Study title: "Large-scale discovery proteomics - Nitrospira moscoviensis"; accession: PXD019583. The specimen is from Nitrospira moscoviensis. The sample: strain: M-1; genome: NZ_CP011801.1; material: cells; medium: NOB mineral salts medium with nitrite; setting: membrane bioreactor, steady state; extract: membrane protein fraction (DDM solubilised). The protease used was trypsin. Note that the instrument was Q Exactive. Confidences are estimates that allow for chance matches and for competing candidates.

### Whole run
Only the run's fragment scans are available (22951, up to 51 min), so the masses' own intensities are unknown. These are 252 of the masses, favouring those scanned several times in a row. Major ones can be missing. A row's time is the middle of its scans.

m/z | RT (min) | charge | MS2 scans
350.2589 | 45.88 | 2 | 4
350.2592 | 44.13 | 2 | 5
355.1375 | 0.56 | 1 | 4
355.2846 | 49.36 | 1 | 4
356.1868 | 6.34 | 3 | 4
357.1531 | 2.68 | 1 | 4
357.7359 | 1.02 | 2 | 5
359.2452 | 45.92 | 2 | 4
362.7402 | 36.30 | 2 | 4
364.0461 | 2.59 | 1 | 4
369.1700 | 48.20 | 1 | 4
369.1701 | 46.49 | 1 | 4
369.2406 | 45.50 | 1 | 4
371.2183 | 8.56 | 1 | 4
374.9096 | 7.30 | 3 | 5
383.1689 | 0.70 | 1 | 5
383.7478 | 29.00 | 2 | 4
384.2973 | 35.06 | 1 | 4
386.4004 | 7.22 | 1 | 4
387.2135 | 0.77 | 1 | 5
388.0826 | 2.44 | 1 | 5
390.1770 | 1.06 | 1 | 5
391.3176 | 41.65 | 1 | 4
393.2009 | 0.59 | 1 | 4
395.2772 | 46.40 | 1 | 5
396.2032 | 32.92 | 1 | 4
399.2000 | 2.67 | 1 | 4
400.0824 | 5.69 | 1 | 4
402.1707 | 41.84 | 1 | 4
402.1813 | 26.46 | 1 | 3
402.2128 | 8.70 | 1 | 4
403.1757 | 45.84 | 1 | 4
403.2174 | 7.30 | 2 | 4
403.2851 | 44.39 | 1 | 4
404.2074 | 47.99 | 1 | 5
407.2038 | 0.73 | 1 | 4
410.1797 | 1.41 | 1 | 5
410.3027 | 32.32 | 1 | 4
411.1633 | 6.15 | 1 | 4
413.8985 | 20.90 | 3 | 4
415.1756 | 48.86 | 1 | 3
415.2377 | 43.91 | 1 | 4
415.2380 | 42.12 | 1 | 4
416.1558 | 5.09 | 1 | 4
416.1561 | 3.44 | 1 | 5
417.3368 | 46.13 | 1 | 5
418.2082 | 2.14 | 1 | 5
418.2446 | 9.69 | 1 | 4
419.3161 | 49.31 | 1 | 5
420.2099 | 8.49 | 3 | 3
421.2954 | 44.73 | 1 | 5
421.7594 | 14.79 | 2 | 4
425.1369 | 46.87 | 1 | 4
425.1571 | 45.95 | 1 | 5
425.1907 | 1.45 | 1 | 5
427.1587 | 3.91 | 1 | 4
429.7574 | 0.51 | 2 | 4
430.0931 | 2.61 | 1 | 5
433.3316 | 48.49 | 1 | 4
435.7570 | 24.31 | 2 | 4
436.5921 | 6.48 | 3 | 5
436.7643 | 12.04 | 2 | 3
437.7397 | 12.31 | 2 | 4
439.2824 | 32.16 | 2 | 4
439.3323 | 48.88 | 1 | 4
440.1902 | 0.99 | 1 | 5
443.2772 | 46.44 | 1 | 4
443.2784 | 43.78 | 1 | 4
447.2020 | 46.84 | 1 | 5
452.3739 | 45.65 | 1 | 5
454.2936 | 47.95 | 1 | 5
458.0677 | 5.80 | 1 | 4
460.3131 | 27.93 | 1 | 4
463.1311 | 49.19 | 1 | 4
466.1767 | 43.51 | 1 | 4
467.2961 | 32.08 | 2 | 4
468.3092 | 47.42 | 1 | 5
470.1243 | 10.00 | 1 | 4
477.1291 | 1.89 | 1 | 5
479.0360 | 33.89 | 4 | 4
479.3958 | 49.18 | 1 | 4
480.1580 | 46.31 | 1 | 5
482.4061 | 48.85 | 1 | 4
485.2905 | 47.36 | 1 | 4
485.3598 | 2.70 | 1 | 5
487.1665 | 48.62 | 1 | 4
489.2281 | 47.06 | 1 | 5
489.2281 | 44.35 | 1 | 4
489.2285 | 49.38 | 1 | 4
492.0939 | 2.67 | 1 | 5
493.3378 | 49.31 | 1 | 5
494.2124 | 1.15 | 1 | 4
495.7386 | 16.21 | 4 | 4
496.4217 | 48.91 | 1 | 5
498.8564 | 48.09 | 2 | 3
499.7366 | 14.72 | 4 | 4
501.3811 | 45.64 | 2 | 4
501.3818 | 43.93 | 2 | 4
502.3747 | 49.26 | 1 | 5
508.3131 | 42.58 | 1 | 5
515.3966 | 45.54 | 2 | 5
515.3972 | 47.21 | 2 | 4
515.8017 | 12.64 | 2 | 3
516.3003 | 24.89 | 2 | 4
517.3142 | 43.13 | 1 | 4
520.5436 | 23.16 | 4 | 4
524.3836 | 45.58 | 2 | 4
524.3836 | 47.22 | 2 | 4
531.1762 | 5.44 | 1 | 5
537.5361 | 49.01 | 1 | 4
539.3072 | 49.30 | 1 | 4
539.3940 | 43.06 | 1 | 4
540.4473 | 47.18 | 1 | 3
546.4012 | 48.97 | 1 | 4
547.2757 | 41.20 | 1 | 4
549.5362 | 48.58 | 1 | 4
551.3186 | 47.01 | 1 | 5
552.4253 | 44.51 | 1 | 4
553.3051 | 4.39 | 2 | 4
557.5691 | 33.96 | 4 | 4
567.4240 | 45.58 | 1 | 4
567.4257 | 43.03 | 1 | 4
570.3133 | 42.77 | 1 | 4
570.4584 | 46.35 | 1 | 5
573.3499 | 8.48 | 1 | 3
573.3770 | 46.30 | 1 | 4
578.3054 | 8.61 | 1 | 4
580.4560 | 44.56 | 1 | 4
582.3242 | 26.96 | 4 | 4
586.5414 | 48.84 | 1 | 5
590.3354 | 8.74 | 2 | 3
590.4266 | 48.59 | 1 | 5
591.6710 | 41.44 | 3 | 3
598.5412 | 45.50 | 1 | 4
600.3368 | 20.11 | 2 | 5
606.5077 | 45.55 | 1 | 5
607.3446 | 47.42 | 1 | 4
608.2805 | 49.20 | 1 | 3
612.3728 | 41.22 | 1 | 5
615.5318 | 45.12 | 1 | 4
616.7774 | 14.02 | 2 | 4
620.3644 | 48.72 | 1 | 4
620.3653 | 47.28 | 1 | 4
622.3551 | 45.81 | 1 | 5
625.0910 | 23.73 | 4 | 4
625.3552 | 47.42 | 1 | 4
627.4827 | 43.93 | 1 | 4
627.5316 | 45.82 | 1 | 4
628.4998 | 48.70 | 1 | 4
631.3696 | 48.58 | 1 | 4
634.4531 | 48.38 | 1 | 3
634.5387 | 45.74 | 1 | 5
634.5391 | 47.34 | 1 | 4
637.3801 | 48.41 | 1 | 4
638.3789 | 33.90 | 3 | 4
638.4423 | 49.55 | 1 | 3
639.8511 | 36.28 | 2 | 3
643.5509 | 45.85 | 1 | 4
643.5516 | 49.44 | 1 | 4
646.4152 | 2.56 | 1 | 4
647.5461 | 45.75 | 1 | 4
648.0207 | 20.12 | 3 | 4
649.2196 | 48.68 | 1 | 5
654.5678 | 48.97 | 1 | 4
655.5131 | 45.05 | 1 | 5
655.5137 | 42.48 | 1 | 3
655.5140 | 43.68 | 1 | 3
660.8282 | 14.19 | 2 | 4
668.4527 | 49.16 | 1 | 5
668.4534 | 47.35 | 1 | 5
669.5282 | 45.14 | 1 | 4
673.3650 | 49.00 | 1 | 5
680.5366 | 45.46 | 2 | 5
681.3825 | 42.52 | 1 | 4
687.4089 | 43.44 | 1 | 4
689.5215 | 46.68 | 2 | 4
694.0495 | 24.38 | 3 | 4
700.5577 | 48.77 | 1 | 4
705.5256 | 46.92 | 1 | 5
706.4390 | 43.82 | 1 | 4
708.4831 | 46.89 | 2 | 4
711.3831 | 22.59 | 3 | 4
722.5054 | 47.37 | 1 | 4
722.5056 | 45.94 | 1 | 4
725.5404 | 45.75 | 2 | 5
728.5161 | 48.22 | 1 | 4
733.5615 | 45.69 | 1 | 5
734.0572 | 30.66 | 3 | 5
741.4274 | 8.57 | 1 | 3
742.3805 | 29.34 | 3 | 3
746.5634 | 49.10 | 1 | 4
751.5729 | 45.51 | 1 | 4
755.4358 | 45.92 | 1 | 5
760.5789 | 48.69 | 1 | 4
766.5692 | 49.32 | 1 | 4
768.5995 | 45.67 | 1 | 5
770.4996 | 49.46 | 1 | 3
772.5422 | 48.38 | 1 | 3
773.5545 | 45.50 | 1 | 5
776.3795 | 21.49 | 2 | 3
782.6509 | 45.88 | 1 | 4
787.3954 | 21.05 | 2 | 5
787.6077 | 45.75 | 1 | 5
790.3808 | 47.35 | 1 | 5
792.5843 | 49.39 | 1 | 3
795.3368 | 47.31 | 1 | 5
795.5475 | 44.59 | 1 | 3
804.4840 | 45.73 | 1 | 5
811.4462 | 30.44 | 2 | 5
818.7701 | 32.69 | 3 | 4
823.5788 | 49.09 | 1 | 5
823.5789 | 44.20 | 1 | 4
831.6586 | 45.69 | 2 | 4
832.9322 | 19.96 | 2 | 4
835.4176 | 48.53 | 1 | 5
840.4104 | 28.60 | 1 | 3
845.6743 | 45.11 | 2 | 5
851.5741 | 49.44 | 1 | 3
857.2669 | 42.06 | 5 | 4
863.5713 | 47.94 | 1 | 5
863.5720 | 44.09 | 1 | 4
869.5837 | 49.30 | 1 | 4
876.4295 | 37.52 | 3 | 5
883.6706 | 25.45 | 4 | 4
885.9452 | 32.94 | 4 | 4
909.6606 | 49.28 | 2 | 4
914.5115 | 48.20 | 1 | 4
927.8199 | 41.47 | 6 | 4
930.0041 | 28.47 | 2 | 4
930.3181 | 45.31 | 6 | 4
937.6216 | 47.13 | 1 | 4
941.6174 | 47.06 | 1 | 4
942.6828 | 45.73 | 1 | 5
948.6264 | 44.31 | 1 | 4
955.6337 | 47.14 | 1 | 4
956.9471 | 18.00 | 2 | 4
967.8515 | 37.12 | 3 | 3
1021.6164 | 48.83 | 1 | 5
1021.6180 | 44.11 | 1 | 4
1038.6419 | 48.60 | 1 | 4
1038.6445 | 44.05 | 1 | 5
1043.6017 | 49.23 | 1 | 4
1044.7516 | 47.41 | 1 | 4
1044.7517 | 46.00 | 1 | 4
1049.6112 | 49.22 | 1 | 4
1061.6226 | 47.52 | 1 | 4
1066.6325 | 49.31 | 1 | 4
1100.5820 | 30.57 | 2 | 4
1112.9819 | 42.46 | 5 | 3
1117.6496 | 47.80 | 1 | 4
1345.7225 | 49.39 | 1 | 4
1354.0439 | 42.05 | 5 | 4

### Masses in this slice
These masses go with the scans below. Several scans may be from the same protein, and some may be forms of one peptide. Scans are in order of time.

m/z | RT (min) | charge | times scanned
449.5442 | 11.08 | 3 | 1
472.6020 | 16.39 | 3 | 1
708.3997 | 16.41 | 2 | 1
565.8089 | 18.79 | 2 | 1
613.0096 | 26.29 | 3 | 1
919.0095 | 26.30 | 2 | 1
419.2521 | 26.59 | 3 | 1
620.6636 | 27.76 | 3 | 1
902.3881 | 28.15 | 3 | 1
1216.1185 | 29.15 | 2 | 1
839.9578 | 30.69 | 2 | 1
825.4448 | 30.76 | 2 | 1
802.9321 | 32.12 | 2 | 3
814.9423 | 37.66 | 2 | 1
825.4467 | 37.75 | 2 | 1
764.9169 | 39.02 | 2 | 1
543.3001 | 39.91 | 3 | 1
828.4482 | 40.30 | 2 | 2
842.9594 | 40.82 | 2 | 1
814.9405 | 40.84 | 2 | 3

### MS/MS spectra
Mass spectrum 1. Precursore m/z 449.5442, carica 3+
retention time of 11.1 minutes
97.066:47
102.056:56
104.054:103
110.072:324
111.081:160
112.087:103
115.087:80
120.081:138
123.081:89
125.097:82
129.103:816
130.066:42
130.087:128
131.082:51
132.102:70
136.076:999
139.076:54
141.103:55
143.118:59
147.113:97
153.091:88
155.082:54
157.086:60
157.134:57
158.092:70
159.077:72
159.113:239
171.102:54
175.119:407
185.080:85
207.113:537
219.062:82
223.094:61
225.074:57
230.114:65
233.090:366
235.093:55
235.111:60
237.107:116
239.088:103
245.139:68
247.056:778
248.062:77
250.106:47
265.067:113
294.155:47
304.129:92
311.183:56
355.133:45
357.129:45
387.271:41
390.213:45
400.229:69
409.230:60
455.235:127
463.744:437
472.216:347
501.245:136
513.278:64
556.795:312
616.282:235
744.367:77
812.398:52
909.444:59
Match: RAEDMKDYYR
Confidence: firm, 99%
Protein: UDP-glucose 4-epimerase (capD, A0A0K2GG11)
Interpreted peaks: 102.056 immonium E, 104.054 immonium M, 112.087 immonium R-NH3, 136.076 immonium Y, 158.092 y1-NH3, 175.119 y1, 472.216 b4, 501.245 y3, 616.282 y4, 744.367 y5

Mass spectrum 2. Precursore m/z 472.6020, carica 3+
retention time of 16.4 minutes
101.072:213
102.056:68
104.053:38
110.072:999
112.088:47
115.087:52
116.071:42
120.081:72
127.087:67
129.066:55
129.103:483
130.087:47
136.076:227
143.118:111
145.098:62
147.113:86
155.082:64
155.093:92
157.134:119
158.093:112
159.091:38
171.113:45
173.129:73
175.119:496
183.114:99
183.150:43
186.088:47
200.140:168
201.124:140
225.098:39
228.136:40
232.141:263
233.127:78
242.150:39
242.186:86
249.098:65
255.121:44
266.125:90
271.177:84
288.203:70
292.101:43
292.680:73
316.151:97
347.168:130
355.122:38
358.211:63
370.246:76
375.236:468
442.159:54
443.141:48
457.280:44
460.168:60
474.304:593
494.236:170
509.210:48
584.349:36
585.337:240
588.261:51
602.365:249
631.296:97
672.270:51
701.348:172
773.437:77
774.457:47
Match: LKQSEDLQVSLR
Confidence: firm, 99%
Protein: Periplasmic heavy metal sensor (NITMOv2_3763, A0A0K2GH25)
Interpreted peaks: 101.072 immonium Q, 102.056 immonium E, 112.088 immonium R-NH3, 158.093 y1-NH3, 175.119 y1, 242.186 b2, 271.177 y2-NH3, 288.203 y2, 292.680 y5-H2O^2+, 358.211 y3-NH3, 370.246 b3, 375.236 y3, 457.280 b4, 460.168 internal-QSED, 474.304 y4, 584.349 y5-H2O, 585.337 y5-NH3, 602.365 y5, 701.348 b6

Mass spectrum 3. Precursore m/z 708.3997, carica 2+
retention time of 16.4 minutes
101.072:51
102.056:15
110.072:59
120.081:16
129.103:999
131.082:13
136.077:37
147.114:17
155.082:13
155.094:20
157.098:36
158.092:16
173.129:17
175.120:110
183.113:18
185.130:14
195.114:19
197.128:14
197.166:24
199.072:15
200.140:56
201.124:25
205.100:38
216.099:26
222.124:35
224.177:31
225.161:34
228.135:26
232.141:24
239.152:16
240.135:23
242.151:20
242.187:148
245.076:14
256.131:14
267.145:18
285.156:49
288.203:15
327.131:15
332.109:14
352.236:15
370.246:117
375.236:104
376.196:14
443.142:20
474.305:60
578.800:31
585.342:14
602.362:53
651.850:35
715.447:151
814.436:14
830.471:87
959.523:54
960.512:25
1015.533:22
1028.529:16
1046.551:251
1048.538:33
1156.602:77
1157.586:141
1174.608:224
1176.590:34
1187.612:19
Same neutral mass as scan 2, at another charge and at about the same time. Shared peaks include that scan's b2, b3, y1, y2, y3, y4 and y5.
Match: LKQSEDLQVSLR
Confidence: firm, 99%
Protein: Periplasmic heavy metal sensor (NITMOv2_3763, A0A0K2GH25)
Interpreted peaks: 101.072 immonium Q, 102.056 immonium E, 158.092 y1-NH3, 173.129 internal-SL-CO, 175.120 y1, 183.113 internal-SL-H2O, 200.140 internal-QV-CO, 201.124 internal-SL, 216.099 internal-QS, 224.177 b2-H2O, 225.161 b2-NH3, 228.135 internal-QV, 242.151 internal-LQ, 242.187 b2, 245.076 internal-ED, 288.203 y2, 332.109 internal-SED, 352.236 b3-H2O, 370.246 b3, 375.236 y3, 474.305 y4, 578.800 y10-H2O^2+, 585.342 y5-NH3, 602.362 y5, 651.850 y11^2+, 715.447 y6, 814.436 b7, 830.471 y7, 959.523 y8, 1046.551 y9, 1156.602 y10-H2O, 1157.586 y10-NH3, 1174.608 y10

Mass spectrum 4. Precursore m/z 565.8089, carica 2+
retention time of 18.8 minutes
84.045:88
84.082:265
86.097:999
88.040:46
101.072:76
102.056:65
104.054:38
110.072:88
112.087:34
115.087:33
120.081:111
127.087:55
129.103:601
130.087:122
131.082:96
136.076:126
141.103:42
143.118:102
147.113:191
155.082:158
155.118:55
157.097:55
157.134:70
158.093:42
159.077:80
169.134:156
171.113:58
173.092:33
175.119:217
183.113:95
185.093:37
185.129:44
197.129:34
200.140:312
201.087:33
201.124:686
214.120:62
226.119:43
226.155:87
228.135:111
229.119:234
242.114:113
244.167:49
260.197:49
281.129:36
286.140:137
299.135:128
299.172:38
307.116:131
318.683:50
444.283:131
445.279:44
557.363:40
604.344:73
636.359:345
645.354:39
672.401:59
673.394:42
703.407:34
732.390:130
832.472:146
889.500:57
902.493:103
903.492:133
Match: DIGLSAEQVAK
Confidence: firm, 99%
Protein: Periplasmic heavy metal sensor (NITMOv2_3763, A0A0K2GH25)
Interpreted peaks: 84.045 immonium E-H2O, 84.082 immonium K-NH3, 86.097 immonium L/I, 88.040 a1, 101.072 immonium Q, 102.056 immonium E, 129.103 y1-H2O, 130.087 y1-NH3, 147.113 y1, 200.140 y2-H2O, 201.124 a2, 229.119 b2, 286.140 b3, 299.172 internal-QVA, 445.279 y4, 645.354 y6, 732.390 y7, 902.493 y9

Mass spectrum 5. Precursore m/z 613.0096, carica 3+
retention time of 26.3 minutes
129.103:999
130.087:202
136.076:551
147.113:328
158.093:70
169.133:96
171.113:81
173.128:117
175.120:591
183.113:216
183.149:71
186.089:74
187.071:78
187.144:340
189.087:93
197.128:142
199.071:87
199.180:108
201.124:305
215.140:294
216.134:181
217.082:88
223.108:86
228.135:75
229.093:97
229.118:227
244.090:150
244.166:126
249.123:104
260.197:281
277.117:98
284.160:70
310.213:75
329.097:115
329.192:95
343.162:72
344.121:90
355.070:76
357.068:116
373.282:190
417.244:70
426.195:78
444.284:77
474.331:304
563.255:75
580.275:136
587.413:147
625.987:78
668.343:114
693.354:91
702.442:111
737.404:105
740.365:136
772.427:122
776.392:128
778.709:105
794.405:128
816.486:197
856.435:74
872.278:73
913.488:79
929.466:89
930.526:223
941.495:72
Match: SKYNSLTINNDITLLK
Confidence: firm, 99%
Protein: Chymotrypsinogen A (P00766, Bos taurus), a common contaminant
Interpreted peaks: 129.103 y1-H2O, 130.087 y1-NH3, 136.076 immonium Y, 147.113 y1, 187.144 y3^2+, 216.134 b2, 260.197 y2, 343.162 internal-NDI, 344.121 internal-NND, 373.282 y3, 474.331 y4, 580.275 b5, 587.413 y5, 693.354 b6, 702.442 y6, 776.392 b7-H2O, 794.405 b7, 816.486 y7, 930.526 y8

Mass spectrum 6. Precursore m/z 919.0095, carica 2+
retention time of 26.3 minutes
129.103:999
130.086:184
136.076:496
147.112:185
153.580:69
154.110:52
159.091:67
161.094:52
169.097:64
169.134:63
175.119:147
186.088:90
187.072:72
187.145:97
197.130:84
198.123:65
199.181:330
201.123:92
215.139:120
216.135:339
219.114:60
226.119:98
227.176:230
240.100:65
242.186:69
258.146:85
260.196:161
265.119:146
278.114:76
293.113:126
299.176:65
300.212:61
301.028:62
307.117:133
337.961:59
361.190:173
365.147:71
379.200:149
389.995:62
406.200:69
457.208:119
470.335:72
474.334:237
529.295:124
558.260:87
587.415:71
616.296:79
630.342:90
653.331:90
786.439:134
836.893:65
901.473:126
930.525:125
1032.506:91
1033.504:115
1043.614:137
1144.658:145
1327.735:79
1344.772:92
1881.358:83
The same neutral mass as scan 5, in a different charge state and at about the same time. The peaks in common include that scan's b2, y1, y2, y4, y5 and y8.
Match: SKYNSLTINNDITLLK
Confidence: firm, 99%
Protein: Chymotrypsinogen A (P00766, Bos taurus), a common contaminant
Interpreted peaks: 129.103 y1-H2O, 130.086 y1-NH3, 136.076 immonium Y, 147.112 y1, 198.123 b2-H2O, 216.135 b2, 242.186 y2-H2O, 260.196 y2, 361.190 b3-H2O, 365.147 internal-YNS, 379.200 b3, 457.208 internal-INND, 474.334 y4, 587.415 y5, 930.525 y8, 1043.614 y9, 1144.658 y10, 1327.735 y12-NH3, 1344.772 y12

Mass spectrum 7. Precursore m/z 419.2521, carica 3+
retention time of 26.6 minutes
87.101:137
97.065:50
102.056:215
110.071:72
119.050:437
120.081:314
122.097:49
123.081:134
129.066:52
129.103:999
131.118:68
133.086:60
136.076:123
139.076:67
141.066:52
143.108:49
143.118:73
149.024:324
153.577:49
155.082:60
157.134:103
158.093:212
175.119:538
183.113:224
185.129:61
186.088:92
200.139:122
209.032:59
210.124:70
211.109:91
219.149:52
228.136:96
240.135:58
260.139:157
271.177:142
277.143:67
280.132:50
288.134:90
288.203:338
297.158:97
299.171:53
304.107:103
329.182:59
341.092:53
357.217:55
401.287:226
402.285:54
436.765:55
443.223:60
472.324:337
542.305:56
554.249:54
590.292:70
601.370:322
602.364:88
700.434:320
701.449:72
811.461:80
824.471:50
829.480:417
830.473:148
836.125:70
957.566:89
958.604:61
Match: LNAKEVEALLR
Confidence: firm, 99%
Protein: UDP-glucose 4-epimerase (capD, A0A0K2GG11)
Interpreted peaks: 102.056 immonium E, 158.093 y1-NH3, 175.119 y1, 200.139 a2, 210.124 b2-H2O, 211.109 b2-NH3, 228.136 b2, 271.177 a3, 288.203 y2, 299.171 b3, 329.182 internal-AKE, 357.217 internal-KEV, 401.287 y3, 443.223 internal-NAKE, 472.324 y4, 601.370 y5, 700.434 y6, 811.461 y7-H2O, 829.480 y7, 957.566 y8

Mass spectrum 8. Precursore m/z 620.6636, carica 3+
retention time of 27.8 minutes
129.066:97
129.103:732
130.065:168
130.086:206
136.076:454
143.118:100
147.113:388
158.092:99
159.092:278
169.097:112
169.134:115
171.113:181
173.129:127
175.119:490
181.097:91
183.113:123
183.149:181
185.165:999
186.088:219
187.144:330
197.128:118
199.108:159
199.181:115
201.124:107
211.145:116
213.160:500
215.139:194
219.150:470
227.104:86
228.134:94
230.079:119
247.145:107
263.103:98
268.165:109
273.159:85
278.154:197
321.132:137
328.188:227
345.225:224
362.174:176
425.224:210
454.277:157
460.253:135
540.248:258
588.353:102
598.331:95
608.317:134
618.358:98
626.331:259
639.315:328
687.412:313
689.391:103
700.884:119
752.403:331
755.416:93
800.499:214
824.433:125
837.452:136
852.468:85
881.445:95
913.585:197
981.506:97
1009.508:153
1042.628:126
Match: GDVRPTPTGQVIVDFMK
Confidence: firm, 99%
Protein: Putative dihydroflavonol-4-reductase (dfrA, A0A0K2G7R6)
Interpreted peaks: 129.103 y1-H2O, 130.086 y1-NH3, 147.113 y1, 278.154 y2, 328.188 internal-IVD, 362.174 internal-VDF, 425.224 y3, 454.277 internal-VRPT, 540.248 y4, 598.331 a6, 608.317 b6-H2O, 626.331 b6, 639.315 y5, 752.403 y6, 824.433 b8, 881.445 b9, 1009.508 b10
Probably co-isolated: IVFVDNQELIVKDAVR (3+, m/z 620.02): 175.119 y1, 213.160 b2, 345.225 y3, 460.253 y4, 687.412 y6, 800.499 y7, 913.585 y8, 1042.628 y9

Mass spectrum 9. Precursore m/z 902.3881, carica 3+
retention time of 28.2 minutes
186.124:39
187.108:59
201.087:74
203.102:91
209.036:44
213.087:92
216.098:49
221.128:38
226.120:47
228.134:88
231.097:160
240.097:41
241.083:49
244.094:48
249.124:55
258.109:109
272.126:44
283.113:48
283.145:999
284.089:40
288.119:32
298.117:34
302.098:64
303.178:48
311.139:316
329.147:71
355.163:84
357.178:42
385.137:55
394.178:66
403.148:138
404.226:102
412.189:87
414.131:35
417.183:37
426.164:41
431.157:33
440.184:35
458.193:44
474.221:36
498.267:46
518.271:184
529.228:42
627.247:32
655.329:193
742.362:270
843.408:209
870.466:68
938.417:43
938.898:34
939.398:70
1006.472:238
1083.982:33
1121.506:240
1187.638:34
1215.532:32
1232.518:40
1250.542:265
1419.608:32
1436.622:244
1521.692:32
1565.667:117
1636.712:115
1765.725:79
Match: YFTEGDVQEAEWEDYTSHNTQR
Confidence: firm, 99%
Protein: UDP-glucose 4-epimerase (capD, A0A0K2GG11)
Interpreted peaks: 201.087 internal-EA, 203.102 internal-TE-CO, 213.087 internal-TE-H2O, 216.098 internal-NT, 221.128 internal-FT-CO, 228.134 internal-VQ, 231.097 internal-TE, 240.097 internal-QE-H2O, 249.124 internal-FT, 258.109 internal-QE, 272.126 internal-GDV, 283.145 a2, 284.089 internal-EGD-H2O, 288.119 internal-TEG, 302.098 internal-EGD, 303.178 y2, 311.139 b2, 329.147 internal-QEA, 357.178 internal-VQE, 394.178 b3-H2O, 403.148 internal-TEGD, 404.226 y3, 412.189 b3, 431.157 internal-WED, 458.193 internal-QEAE, 518.271 y4, 655.329 y5, 742.362 y6, 843.408 y7, 938.898 y15-NH3^2+, 939.398 y15-NH3^2+ M+1, 1006.472 y8, 1121.506 y9, 1250.542 y10, 1419.608 y11-NH3, 1436.622 y11, 1565.667 y12, 1636.712 y13

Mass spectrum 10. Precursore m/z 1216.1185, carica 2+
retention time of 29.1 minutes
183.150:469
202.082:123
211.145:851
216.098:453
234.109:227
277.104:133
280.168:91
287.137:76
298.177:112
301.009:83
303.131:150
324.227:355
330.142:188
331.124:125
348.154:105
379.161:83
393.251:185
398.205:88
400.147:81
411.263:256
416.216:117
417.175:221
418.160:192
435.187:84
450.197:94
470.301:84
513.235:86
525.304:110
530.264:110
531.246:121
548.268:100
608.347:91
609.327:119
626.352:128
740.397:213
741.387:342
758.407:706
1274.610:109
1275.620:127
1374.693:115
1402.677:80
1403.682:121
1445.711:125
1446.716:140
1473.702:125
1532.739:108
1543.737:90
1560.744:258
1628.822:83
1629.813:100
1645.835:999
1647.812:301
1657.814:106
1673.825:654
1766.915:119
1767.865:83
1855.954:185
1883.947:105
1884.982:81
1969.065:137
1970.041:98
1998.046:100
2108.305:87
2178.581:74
Match: YTNANTPDRLQQASLPLLSNTN
Confidence: firm, 99%
Protein: Chymotrypsinogen A (P00766, Bos taurus), a common contaminant
Interpreted peaks: 183.150 internal-LP-CO, 202.082 internal-SN, 211.145 internal-LP, 216.098 y2-H2O, 234.109 y2, 280.168 internal-SLP-H2O, 287.137 internal-TNA, 298.177 internal-SLP, 303.131 internal-SNT, 324.227 internal-LPL, 330.142 y3-H2O, 331.124 y3-NH3, 348.154 y3, 379.161 b3, 411.263 internal-SLPL, 416.216 internal-LSNT, 417.175 y4-H2O, 418.160 y4-NH3, 435.187 y4, 450.197 b4, 525.304 internal-PLLSN, 530.264 y5-H2O, 531.246 y5-NH3, 548.268 y5, 626.352 internal-PLLSNT, 740.397 y7-H2O, 741.387 y7-NH3, 758.407 y7, 1274.610 b11, 1275.620 b11 M+1, 1402.677 b12, 1403.682 b12 M+1, 1445.711 a13, 1446.716 a13 M+1, 1473.702 b13, 1532.739 a14, 1543.737 b14-NH3, 1560.744 b14, 1645.835 a15, 1673.825 b15, 1766.915 y16, 1883.947 b17

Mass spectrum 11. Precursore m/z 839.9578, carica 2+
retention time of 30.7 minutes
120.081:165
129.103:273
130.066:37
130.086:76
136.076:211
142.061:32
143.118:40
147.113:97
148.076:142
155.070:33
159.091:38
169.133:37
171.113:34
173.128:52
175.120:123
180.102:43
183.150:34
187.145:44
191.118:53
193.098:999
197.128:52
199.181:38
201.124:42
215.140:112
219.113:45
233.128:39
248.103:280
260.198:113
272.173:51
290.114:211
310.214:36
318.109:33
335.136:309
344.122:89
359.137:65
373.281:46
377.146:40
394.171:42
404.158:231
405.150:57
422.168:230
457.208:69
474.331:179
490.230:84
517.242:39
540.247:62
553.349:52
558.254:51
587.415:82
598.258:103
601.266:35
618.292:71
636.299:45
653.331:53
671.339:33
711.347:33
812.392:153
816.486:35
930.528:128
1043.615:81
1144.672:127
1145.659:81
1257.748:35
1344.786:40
Against scan 6, the neutral mass is about 158.10 Da lighter. Shared peaks include that scan's y1, y2, y4, y5, y8, y9, y10 and y12.
Match: [Carbamidomethyl]-YNSLTINNDITLLK
Confidence: fair, 70%
Protein: Chymotrypsinogen A (P00766, Bos taurus), a common contaminant, if the peptide is right
Interpreted peaks: 129.103 y1-H2O, 130.086 y1-NH3, 136.076 immonium Y, 147.113 y1, 173.128 internal-SL-CO, 187.145 internal-LT-CO, 193.098 a1, 197.128 internal-LT-H2O, 201.124 internal-SL, 215.140 internal-LT, 260.198 y2, 318.109 b2-NH3, 335.136 b2, 344.122 internal-NND, 373.281 y3, 394.171 a3, 404.158 b3-H2O, 422.168 b3, 457.208 internal-INND, 474.331 y4, 517.242 b4-H2O, 587.415 y5, 618.292 b5-H2O, 636.299 b5, 816.486 y7, 930.528 y8, 1043.615 y9, 1144.672 y10, 1257.748 y11, 1344.786 y12

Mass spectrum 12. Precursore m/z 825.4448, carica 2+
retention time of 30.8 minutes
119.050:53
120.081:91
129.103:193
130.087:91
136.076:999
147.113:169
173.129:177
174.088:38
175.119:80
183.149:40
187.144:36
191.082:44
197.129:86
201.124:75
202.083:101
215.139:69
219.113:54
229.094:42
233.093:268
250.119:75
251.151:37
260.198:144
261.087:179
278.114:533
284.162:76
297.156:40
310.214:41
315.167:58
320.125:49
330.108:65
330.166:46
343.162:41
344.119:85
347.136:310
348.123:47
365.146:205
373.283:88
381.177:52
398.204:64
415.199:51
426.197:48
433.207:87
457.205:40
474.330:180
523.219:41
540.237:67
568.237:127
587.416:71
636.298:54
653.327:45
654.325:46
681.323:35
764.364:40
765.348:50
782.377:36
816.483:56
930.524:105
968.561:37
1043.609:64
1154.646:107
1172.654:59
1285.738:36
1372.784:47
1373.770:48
Compared with scan 6, the neutral mass is about 187.13 Da lighter. The peaks in common include that scan's y1, y2, y4, y5, y8 and y9.
Match: YNSLT[Formyl]INNDITLLK
Confidence: good, 90%
Protein: Chymotrypsinogen A (P00766, Bos taurus), a common contaminant
Interpreted peaks: 129.103 y1-H2O, 130.087 y1-NH3, 136.076 immonium Y, 147.113 y1, 173.129 internal-SL-CO, 174.088 internal-NS-CO, 187.144 internal-IT-CO, 197.129 internal-IT-H2O, 201.124 internal-SL, 202.083 internal-NS, 215.139 internal-IT, 229.094 internal-NN, 250.119 a2, 260.198 y2, 261.087 b2-NH3, 278.114 b2, 297.156 internal-NSL-H2O, 315.167 internal-NSL, 330.166 internal-SLT[Formyl], 343.162 internal-NDI, 344.119 internal-NND, 347.136 b3-H2O, 348.123 b3-NH3, 365.146 b3, 373.283 y3, 457.205 internal-INND, 474.330 y4, 587.416 y5, 816.483 y7, 930.524 y8, 1043.609 y9, 1154.646 y10-H2O, 1172.654 y10, 1285.738 y11

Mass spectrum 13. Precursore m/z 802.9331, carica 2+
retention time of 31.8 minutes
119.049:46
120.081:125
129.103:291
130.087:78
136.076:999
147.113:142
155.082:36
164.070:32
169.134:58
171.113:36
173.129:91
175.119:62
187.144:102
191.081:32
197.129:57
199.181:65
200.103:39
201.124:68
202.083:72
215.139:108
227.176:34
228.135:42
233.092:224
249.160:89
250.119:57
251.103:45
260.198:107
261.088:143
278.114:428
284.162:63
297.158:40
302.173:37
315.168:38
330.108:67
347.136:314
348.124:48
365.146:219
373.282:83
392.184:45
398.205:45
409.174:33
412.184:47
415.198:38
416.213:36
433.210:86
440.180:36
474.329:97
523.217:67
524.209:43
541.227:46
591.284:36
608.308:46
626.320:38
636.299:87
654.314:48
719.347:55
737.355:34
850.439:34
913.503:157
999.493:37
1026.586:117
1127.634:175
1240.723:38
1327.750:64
Match: YNSLTINN[Ammonia-loss]DITLLK
Confidence: speculative, 35%
Also possible: YNSLTIN[Ammonia-loss]NDITLLK (speculative, 35%)
These differ only in where the modification sits.
Protein: Chymotrypsinogen A (P00766, Bos taurus), a common contaminant, if the peptide is right
Interpreted peaks (first sequence): 129.103 y1-H2O, 130.087 y1-NH3, 136.076 immonium Y, 147.113 y1, 173.129 internal-SL-CO, 187.144 internal-LT-CO, 197.129 internal-LT-H2O, 199.181 internal-LL-CO, 201.124 internal-SL, 202.083 internal-NS, 215.139 internal-LT, 227.176 internal-LL, 228.135 internal-IN, 250.119 a2, 260.198 y2, 261.088 b2-NH3, 278.114 b2, 284.162 internal-SLT-H2O, 297.158 internal-NSL-H2O, 302.173 internal-SLT, 315.168 internal-NSL, 347.136 b3-H2O, 365.146 b3, 373.282 y3, 416.213 internal-NSLT, 440.180 internal-INN[Ammonia-loss]D, 474.329 y4, 913.503 y8, 1026.586 y9, 1127.634 y10, 1240.723 y11, 1327.750 y12

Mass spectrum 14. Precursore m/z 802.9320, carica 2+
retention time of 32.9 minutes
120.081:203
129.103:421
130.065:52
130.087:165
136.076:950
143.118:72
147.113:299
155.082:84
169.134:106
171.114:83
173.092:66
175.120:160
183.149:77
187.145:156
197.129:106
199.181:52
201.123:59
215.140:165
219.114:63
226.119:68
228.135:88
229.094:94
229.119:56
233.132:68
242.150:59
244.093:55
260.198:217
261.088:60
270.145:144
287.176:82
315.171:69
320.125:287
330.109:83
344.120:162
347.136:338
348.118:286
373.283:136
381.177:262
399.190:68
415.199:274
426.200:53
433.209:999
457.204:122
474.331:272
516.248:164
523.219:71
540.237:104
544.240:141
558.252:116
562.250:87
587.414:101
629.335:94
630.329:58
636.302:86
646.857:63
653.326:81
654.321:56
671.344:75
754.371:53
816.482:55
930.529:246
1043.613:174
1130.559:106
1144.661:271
Against scan 12, this peptide measures about 45.03 Da lighter. Shared peaks include scan 12's y1, y2, y3, y4, y5, y7, y8 and y9.
Match: YN[Ammonia-loss]SLTINNDITLLK
Confidence: fair, 70%
Protein: Chymotrypsinogen A (P00766, Bos taurus), a common contaminant, if the peptide is right
Interpreted peaks: 129.103 y1-H2O, 130.087 y1-NH3, 136.076 immonium Y, 147.113 y1, 260.198 y2, 261.088 b2, 320.125 a3, 330.109 b3-H2O, 344.120 internal-NND, 348.118 b3, 373.283 y3, 399.190 internal-N[Ammonia-loss]SLT, 457.204 internal-INND, 474.331 y4, 544.240 b5-H2O, 562.250 b5, 587.414 y5, 816.482 y7, 930.529 y8, 1043.613 y9, 1144.661 y10

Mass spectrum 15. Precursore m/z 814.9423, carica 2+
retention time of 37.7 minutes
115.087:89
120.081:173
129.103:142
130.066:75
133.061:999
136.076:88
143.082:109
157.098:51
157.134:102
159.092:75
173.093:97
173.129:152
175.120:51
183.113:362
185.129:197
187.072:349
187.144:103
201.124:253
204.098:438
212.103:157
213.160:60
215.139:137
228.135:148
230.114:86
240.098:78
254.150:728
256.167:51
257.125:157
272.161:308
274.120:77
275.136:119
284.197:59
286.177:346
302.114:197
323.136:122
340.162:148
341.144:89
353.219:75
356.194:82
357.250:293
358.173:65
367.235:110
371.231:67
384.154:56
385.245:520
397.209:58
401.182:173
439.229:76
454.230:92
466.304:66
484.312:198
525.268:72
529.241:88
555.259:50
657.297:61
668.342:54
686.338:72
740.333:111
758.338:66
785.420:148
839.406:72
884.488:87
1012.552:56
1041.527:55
Match: VTALVN[Deamidated]WVQQTLAAN
Confidence: good, 95%
Protein: Chymotrypsinogen A (P00766, Bos taurus), a common contaminant
Interpreted peaks: 115.087 internal-AA-CO, 133.061 y1, 143.082 internal-AA, 157.134 internal-AL-CO, 159.092 immonium W, 173.093 internal-TA, 173.129 a2, 183.113 b2-H2O, 185.129 internal-AL, 187.072 y2-NH3, 187.144 internal-TL-CO, 201.124 b2, 204.098 y2, 212.103 internal-QT-H2O, 213.160 internal-LV, 215.139 internal-TL, 228.135 internal-VQ, 230.114 internal-QT, 254.150 b3-H2O, 256.167 internal-LAA, 257.125 y3-H2O, 272.161 b3, 274.120 internal-N[Deamidated]W-CO, 275.136 y3, 284.197 internal-ALV, 286.177 internal-TAL, 302.114 internal-N[Deamidated]W, 340.162 internal-QQT-H2O, 356.194 internal-VQQ, 357.250 a4, 358.173 internal-QQT, 367.235 b4-H2O, 385.245 b4, 401.182 internal-VN[Deamidated]W, 466.304 b5-H2O, 484.312 b5, 529.241 internal-N[Deamidated]WVQ, 785.420 b7, 884.488 b8, 1012.552 b9

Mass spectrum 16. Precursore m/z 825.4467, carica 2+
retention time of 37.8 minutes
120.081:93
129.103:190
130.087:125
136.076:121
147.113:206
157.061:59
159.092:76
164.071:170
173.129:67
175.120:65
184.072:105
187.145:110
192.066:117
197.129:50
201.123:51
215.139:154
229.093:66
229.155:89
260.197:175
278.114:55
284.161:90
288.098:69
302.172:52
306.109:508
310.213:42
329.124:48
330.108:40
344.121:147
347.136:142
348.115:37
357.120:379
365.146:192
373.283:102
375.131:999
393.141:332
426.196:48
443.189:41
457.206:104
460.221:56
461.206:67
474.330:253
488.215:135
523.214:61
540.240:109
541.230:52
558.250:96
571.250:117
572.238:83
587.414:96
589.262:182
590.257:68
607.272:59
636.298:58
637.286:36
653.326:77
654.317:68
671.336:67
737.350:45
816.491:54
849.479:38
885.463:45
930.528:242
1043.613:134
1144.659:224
The same precursor as scan 12, but 7 min later. A modification may sit on another residue here, which would move the fragments between the two sites. Shared peaks include that scan's y1, y2, y3, y4, y5, y7, y8 and y9.
Match: [Formyl]-YNSLTINNDITLLK
Confidence: good, 90%
Protein: Chymotrypsinogen A (P00766, Bos taurus), a common contaminant
Interpreted peaks: 129.103 y1-H2O, 130.087 y1-NH3, 136.076 immonium Y, 147.113 y1, 164.071 a1, 173.129 internal-SL-CO, 187.145 internal-LT-CO, 192.066 b1, 197.129 internal-LT-H2O, 201.123 internal-SL, 215.139 internal-LT, 229.093 internal-NN, 260.197 y2, 278.114 a2, 284.161 internal-SLT-H2O, 288.098 b2-H2O, 302.172 internal-SLT, 306.109 b2, 344.121 internal-NND, 365.146 a3, 373.283 y3, 375.131 b3-H2O, 393.141 b3, 457.206 internal-INND, 474.330 y4, 488.215 b4-H2O, 587.414 y5, 589.262 b5-H2O, 607.272 b5, 816.491 y7, 930.528 y8, 1043.613 y9, 1144.659 y10

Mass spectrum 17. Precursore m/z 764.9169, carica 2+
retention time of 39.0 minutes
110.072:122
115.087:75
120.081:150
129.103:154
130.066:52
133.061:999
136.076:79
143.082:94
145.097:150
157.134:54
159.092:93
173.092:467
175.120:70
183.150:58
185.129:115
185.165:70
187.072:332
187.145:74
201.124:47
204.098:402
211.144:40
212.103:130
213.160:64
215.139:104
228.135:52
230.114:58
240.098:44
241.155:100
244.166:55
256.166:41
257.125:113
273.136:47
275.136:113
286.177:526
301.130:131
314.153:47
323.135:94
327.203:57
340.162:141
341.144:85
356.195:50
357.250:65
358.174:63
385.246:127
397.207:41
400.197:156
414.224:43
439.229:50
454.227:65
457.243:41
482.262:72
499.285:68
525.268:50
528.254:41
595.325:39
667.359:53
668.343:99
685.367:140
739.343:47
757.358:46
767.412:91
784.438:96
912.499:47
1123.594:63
Against scan 15, the neutral mass is about 100.05 Da lighter. Shared peaks include that scan's y1, y2 and y3. Moved by the same mass: scan 15's b7 to 685.367 (b6 here), b8 to 784.438 (b7 here), b9 to 912.499 (b8 here).
Match: TALVNWVQQTLAAN
Confidence: firm, 99%
Protein: Chymotrypsinogen A (P00766, Bos taurus), a common contaminant
Interpreted peaks: 115.087 internal-AA-CO, 133.061 y1, 143.082 internal-AA, 145.097 a2, 157.134 internal-AL-CO, 159.092 immonium W, 173.092 b2, 185.129 internal-AL, 185.165 internal-LV-CO, 187.072 y2-NH3, 187.145 internal-TL-CO, 204.098 y2, 212.103 internal-QT-H2O, 213.160 internal-LV, 215.139 internal-TL, 228.135 internal-VQ, 230.114 internal-QT, 256.166 internal-LAA, 257.125 y3-H2O, 273.136 internal-NW-CO, 275.136 y3, 286.177 b3, 301.130 internal-NW, 327.203 internal-LVN, 340.162 internal-QQT-H2O, 356.195 internal-VQQ, 357.250 a4, 358.174 internal-QQT, 385.246 b4, 400.197 internal-VNW, 457.243 internal-VQQT, 482.262 b5-NH3, 499.285 b5, 667.359 b6-H2O, 668.343 b6-NH3, 685.367 b6, 767.412 b7-NH3, 784.438 b7, 912.499 b8, 1123.594 b10-H2O

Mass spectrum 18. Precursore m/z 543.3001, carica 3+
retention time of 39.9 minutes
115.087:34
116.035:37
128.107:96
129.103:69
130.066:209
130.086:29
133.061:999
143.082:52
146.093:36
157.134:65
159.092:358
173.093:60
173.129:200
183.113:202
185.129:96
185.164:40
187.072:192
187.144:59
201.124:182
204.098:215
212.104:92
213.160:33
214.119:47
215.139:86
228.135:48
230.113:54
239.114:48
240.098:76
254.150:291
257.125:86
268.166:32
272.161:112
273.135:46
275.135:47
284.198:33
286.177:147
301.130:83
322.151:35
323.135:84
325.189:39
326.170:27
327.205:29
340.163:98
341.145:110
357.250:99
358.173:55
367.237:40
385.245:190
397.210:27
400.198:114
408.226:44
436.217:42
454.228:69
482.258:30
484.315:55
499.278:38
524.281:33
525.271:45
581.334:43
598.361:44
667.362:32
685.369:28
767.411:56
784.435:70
Compared with scan 15, the neutral mass is about 0.99 Da lighter. Recurring here: scan 15's b2, b3, b4, b5, y1, y2 and y3. Moved by the same mass: that scan's b7 to 784.435.
Match: VTALVNWVQQTLAAN
Confidence: firm, 99%
Protein: Chymotrypsinogen A (P00766, Bos taurus), a common contaminant
Interpreted peaks: 115.087 internal-AA-CO, 116.035 y1-NH3, 133.061 y1, 143.082 internal-AA, 157.134 internal-AL-CO, 159.092 immonium W, 173.093 internal-TA, 173.129 a2, 183.113 b2-H2O, 185.129 internal-AL, 185.164 internal-LV-CO, 187.072 y2-NH3, 187.144 internal-TL-CO, 201.124 b2, 204.098 y2, 212.104 internal-QT-H2O, 213.160 internal-LV, 214.119 internal-VN, 215.139 internal-TL, 228.135 internal-VQ, 230.113 internal-QT, 254.150 b3-H2O, 257.125 y3-H2O, 268.166 internal-TAL-H2O, 272.161 b3, 273.135 internal-NW-CO, 275.135 y3, 284.198 internal-ALV, 286.177 internal-TAL, 301.130 internal-NW, 327.205 internal-LVN, 340.163 internal-QQT-H2O, 357.250 a4, 358.173 internal-QQT, 367.237 b4-H2O, 385.245 b4, 400.198 internal-VNW, 484.315 b5, 581.334 b6-NH3, 598.361 b6, 767.411 b7-NH3, 784.435 b7

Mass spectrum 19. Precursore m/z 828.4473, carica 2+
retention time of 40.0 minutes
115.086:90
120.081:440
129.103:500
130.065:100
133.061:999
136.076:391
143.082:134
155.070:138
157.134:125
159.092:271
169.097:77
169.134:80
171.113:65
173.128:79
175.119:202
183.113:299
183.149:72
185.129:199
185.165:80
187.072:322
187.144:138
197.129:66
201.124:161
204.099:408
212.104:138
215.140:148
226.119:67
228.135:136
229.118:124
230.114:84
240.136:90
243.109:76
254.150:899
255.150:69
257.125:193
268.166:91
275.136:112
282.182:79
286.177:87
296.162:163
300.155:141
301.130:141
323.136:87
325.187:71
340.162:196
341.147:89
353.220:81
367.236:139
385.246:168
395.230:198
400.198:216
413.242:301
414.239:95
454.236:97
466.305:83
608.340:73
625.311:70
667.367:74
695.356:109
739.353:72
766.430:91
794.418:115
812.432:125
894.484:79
Match: [Formyl]-VTALVNWVQQTLAAN
Confidence: tentative, 50%
Protein: Chymotrypsinogen A (P00766, Bos taurus), a common contaminant, if the peptide is right
Interpreted peaks: 133.061 y1, 159.092 immonium W, 187.072 y2-NH3, 201.124 a2, 204.099 y2, 229.118 b2, 257.125 y3-H2O, 268.166 internal-TAL-H2O, 275.136 y3, 286.177 internal-TAL, 300.155 b3, 385.246 a4, 395.230 b4-H2O, 400.198 internal-VNW, 413.242 b4, 414.239 internal-QTLA, 608.340 b6-H2O, 794.418 b7-H2O, 812.432 b7, 894.484 b8-NH3

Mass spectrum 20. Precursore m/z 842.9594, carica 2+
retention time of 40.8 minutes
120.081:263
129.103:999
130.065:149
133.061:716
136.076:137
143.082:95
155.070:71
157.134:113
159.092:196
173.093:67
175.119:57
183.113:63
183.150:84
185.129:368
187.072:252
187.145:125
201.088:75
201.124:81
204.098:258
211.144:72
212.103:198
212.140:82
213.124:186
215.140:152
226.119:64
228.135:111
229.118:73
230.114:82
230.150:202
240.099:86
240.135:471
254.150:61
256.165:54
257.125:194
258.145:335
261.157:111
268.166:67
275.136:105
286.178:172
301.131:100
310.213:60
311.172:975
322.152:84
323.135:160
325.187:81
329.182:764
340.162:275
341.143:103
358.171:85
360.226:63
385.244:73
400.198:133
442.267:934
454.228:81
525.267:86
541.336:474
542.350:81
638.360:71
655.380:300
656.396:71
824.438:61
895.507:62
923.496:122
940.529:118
Against scan 18, the neutral mass is about 57.03 Da heavier. Shared peaks include that scan's y1, y2 and y3. Shifted by that mass: that scan's b2 to 258.145, b3 to 329.182, b4 to 442.267, b5 to 541.336, b6 to 655.380.
Match: [Carbamidomethyl]-VTALVNWVQQTLAAN
Confidence: fair, 75%
Protein: Chymotrypsinogen A (P00766, Bos taurus), a common contaminant, if the peptide is right
Interpreted peaks: 129.103 a1, 133.061 y1, 143.082 internal-AA, 157.134 internal-AL-CO, 159.092 immonium W, 173.093 internal-TA, 185.129 internal-AL, 187.072 y2-NH3, 187.145 internal-TL-CO, 204.098 y2, 212.103 internal-QT-H2O, 215.140 internal-TL, 228.135 internal-VQ, 230.114 internal-QT, 230.150 a2, 240.135 b2-H2O, 256.165 internal-LAA, 257.125 y3-H2O, 258.145 b2, 268.166 internal-TAL-H2O, 275.136 y3, 286.178 internal-TAL, 301.131 internal-NW, 311.172 b3-H2O, 329.182 b3, 340.162 internal-QQT-H2O, 358.171 internal-QQT, 385.244 internal-TALV, 400.198 internal-VNW, 442.267 b4, 541.336 b5, 655.380 b6, 824.438 b7-NH3, 923.496 b8-NH3, 940.529 b8

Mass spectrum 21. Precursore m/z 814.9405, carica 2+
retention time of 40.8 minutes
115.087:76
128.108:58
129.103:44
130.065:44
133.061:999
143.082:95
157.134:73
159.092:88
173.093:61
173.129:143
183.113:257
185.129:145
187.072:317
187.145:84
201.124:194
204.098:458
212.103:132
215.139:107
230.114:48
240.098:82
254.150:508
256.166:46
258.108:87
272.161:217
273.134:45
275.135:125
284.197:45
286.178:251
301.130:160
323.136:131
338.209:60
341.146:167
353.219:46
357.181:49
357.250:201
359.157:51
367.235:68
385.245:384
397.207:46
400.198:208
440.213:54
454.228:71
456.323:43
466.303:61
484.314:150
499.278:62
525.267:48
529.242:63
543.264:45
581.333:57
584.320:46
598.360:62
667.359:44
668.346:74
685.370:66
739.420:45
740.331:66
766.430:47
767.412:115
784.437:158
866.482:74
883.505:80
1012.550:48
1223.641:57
Same precursor as scan 15, but 3 min later. A modification may sit on another residue here, which would move the fragments between the two sites. The peaks in common include scan 15's b2, b3, b4, b5, b9, y1, y2 and y3.
Match: VTALVNWVQ[Deamidated]QTLAAN
Confidence: good, 90%
Also possible: VTALVNWVQQ[Deamidated]TLAAN (speculative, 5%)
These differ only in where the modification sits.
Protein: Chymotrypsinogen A (P00766, Bos taurus), a common contaminant
Interpreted peaks (first sequence): 115.087 internal-AA-CO, 133.061 y1, 143.082 internal-AA, 157.134 internal-AL-CO, 159.092 immonium W, 173.093 internal-TA, 173.129 a2, 183.113 b2-H2O, 185.129 internal-AL, 187.072 y2-NH3, 187.145 internal-TL-CO, 201.124 b2, 204.098 y2, 212.103 internal-QT-H2O, 215.139 internal-TL, 230.114 internal-QT, 254.150 b3-H2O, 256.166 internal-LAA, 258.108 y3-NH3, 272.161 b3, 273.134 internal-NW-CO, 275.135 y3, 284.197 internal-ALV, 286.178 internal-TAL, 301.130 internal-NW, 341.146 internal-Q[Deamidated]QT-H2O, 357.181 internal-VQ[Deamidated]Q, 357.250 a4, 359.157 internal-Q[Deamidated]QT, 367.235 b4-H2O, 385.245 b4, 400.198 internal-VNW, 456.323 a5, 466.303 b5-H2O, 484.314 b5, 529.242 internal-NWVQ[Deamidated], 581.333 b6-NH3, 598.360 b6, 766.430 b7-H2O, 767.412 b7-NH3, 784.437 b7, 866.482 b8-NH3, 883.505 b8, 1012.550 b9, 1223.641 b11-H2O

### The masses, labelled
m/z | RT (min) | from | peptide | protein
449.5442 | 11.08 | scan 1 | RAEDMKDYYR | capD
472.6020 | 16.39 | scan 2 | LKQSEDLQVSLR | Periplasmic heavy metal sensor (A0A0K2GH25)
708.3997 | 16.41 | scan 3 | LKQSEDLQVSLR | Periplasmic heavy metal sensor (A0A0K2GH25)
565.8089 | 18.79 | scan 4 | DIGLSAEQVAK | Periplasmic heavy metal sensor (A0A0K2GH25)
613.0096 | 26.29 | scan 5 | SKYNSLTINNDITLLK | Chymotrypsinogen A (P00766) of Bos taurus, a contaminant
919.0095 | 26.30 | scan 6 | SKYNSLTINNDITLLK | Chymotrypsinogen A (P00766) of Bos taurus, a contaminant
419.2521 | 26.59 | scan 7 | LNAKEVEALLR | capD
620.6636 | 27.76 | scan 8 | GDVRPTPTGQVIVDFMK | dfrA
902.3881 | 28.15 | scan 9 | YFTEGDVQEAEWEDYTSHNTQR | capD
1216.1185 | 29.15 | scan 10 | YTNANTPDRLQQASLPLLSNTN | Chymotrypsinogen A (P00766) of Bos taurus, a contaminant
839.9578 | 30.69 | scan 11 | [Carbamidomethyl]-YNSLTINNDITLLK (uncertain) | Chymotrypsinogen A (P00766) of Bos taurus, a contaminant, if the peptide is right
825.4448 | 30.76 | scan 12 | YNSLT[Formyl]INNDITLLK | Chymotrypsinogen A (P00766) of Bos taurus, a contaminant
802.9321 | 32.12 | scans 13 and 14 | YN[Ammonia-loss]SLTINNDITLLK (uncertain) | Chymotrypsinogen A (P00766) of Bos taurus, a contaminant, if the peptide is right
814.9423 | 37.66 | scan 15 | VTALVN[Deamidated]WVQQTLAAN | Chymotrypsinogen A (P00766) of Bos taurus, a contaminant
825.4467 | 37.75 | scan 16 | [Formyl]-YNSLTINNDITLLK | Chymotrypsinogen A (P00766) of Bos taurus, a contaminant
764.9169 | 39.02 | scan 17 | TALVNWVQQTLAAN | Chymotrypsinogen A (P00766) of Bos taurus, a contaminant
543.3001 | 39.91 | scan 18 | VTALVNWVQQTLAAN | Chymotrypsinogen A (P00766) of Bos taurus, a contaminant
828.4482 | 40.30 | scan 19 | [Formyl]-VTALVNWVQQTLAAN (only a guess) | Chymotrypsinogen A (P00766) of Bos taurus, a contaminant, if the peptide is right
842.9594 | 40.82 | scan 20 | [Carbamidomethyl]-VTALVNWVQQTLAAN (uncertain) | Chymotrypsinogen A (P00766) of Bos taurus, a contaminant, if the peptide is right
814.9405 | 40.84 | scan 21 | VTALVNWVQ[Deamidated]QTLAAN (site uncertain) | Chymotrypsinogen A (P00766) of Bos taurus, a contaminant

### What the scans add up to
- Scans 1, 7 and 9: 3 peptides of UDP-glucose 4-epimerase (capD, A0A0K2GG11). These scans cover residues 274-283 and 296-328 of its 341 residues.
- Scans 2, 3 and 4: 2 peptides of Periplasmic heavy metal sensor (NITMOv2_3763, A0A0K2GH25). These scans cover residues 71-81 and 125-136 of its 210 residues.
- Scans 5, 6, 10, 12, 15, 16, 17, 18 and 21: 5 peptides of Chymotrypsinogen A (P00766, Bos taurus), a common contaminant. These scans cover residues 92-107, 146-167 and 231-245 of its 245 residues. Scans 11, 13, 14, 19 and 20 may belong here too.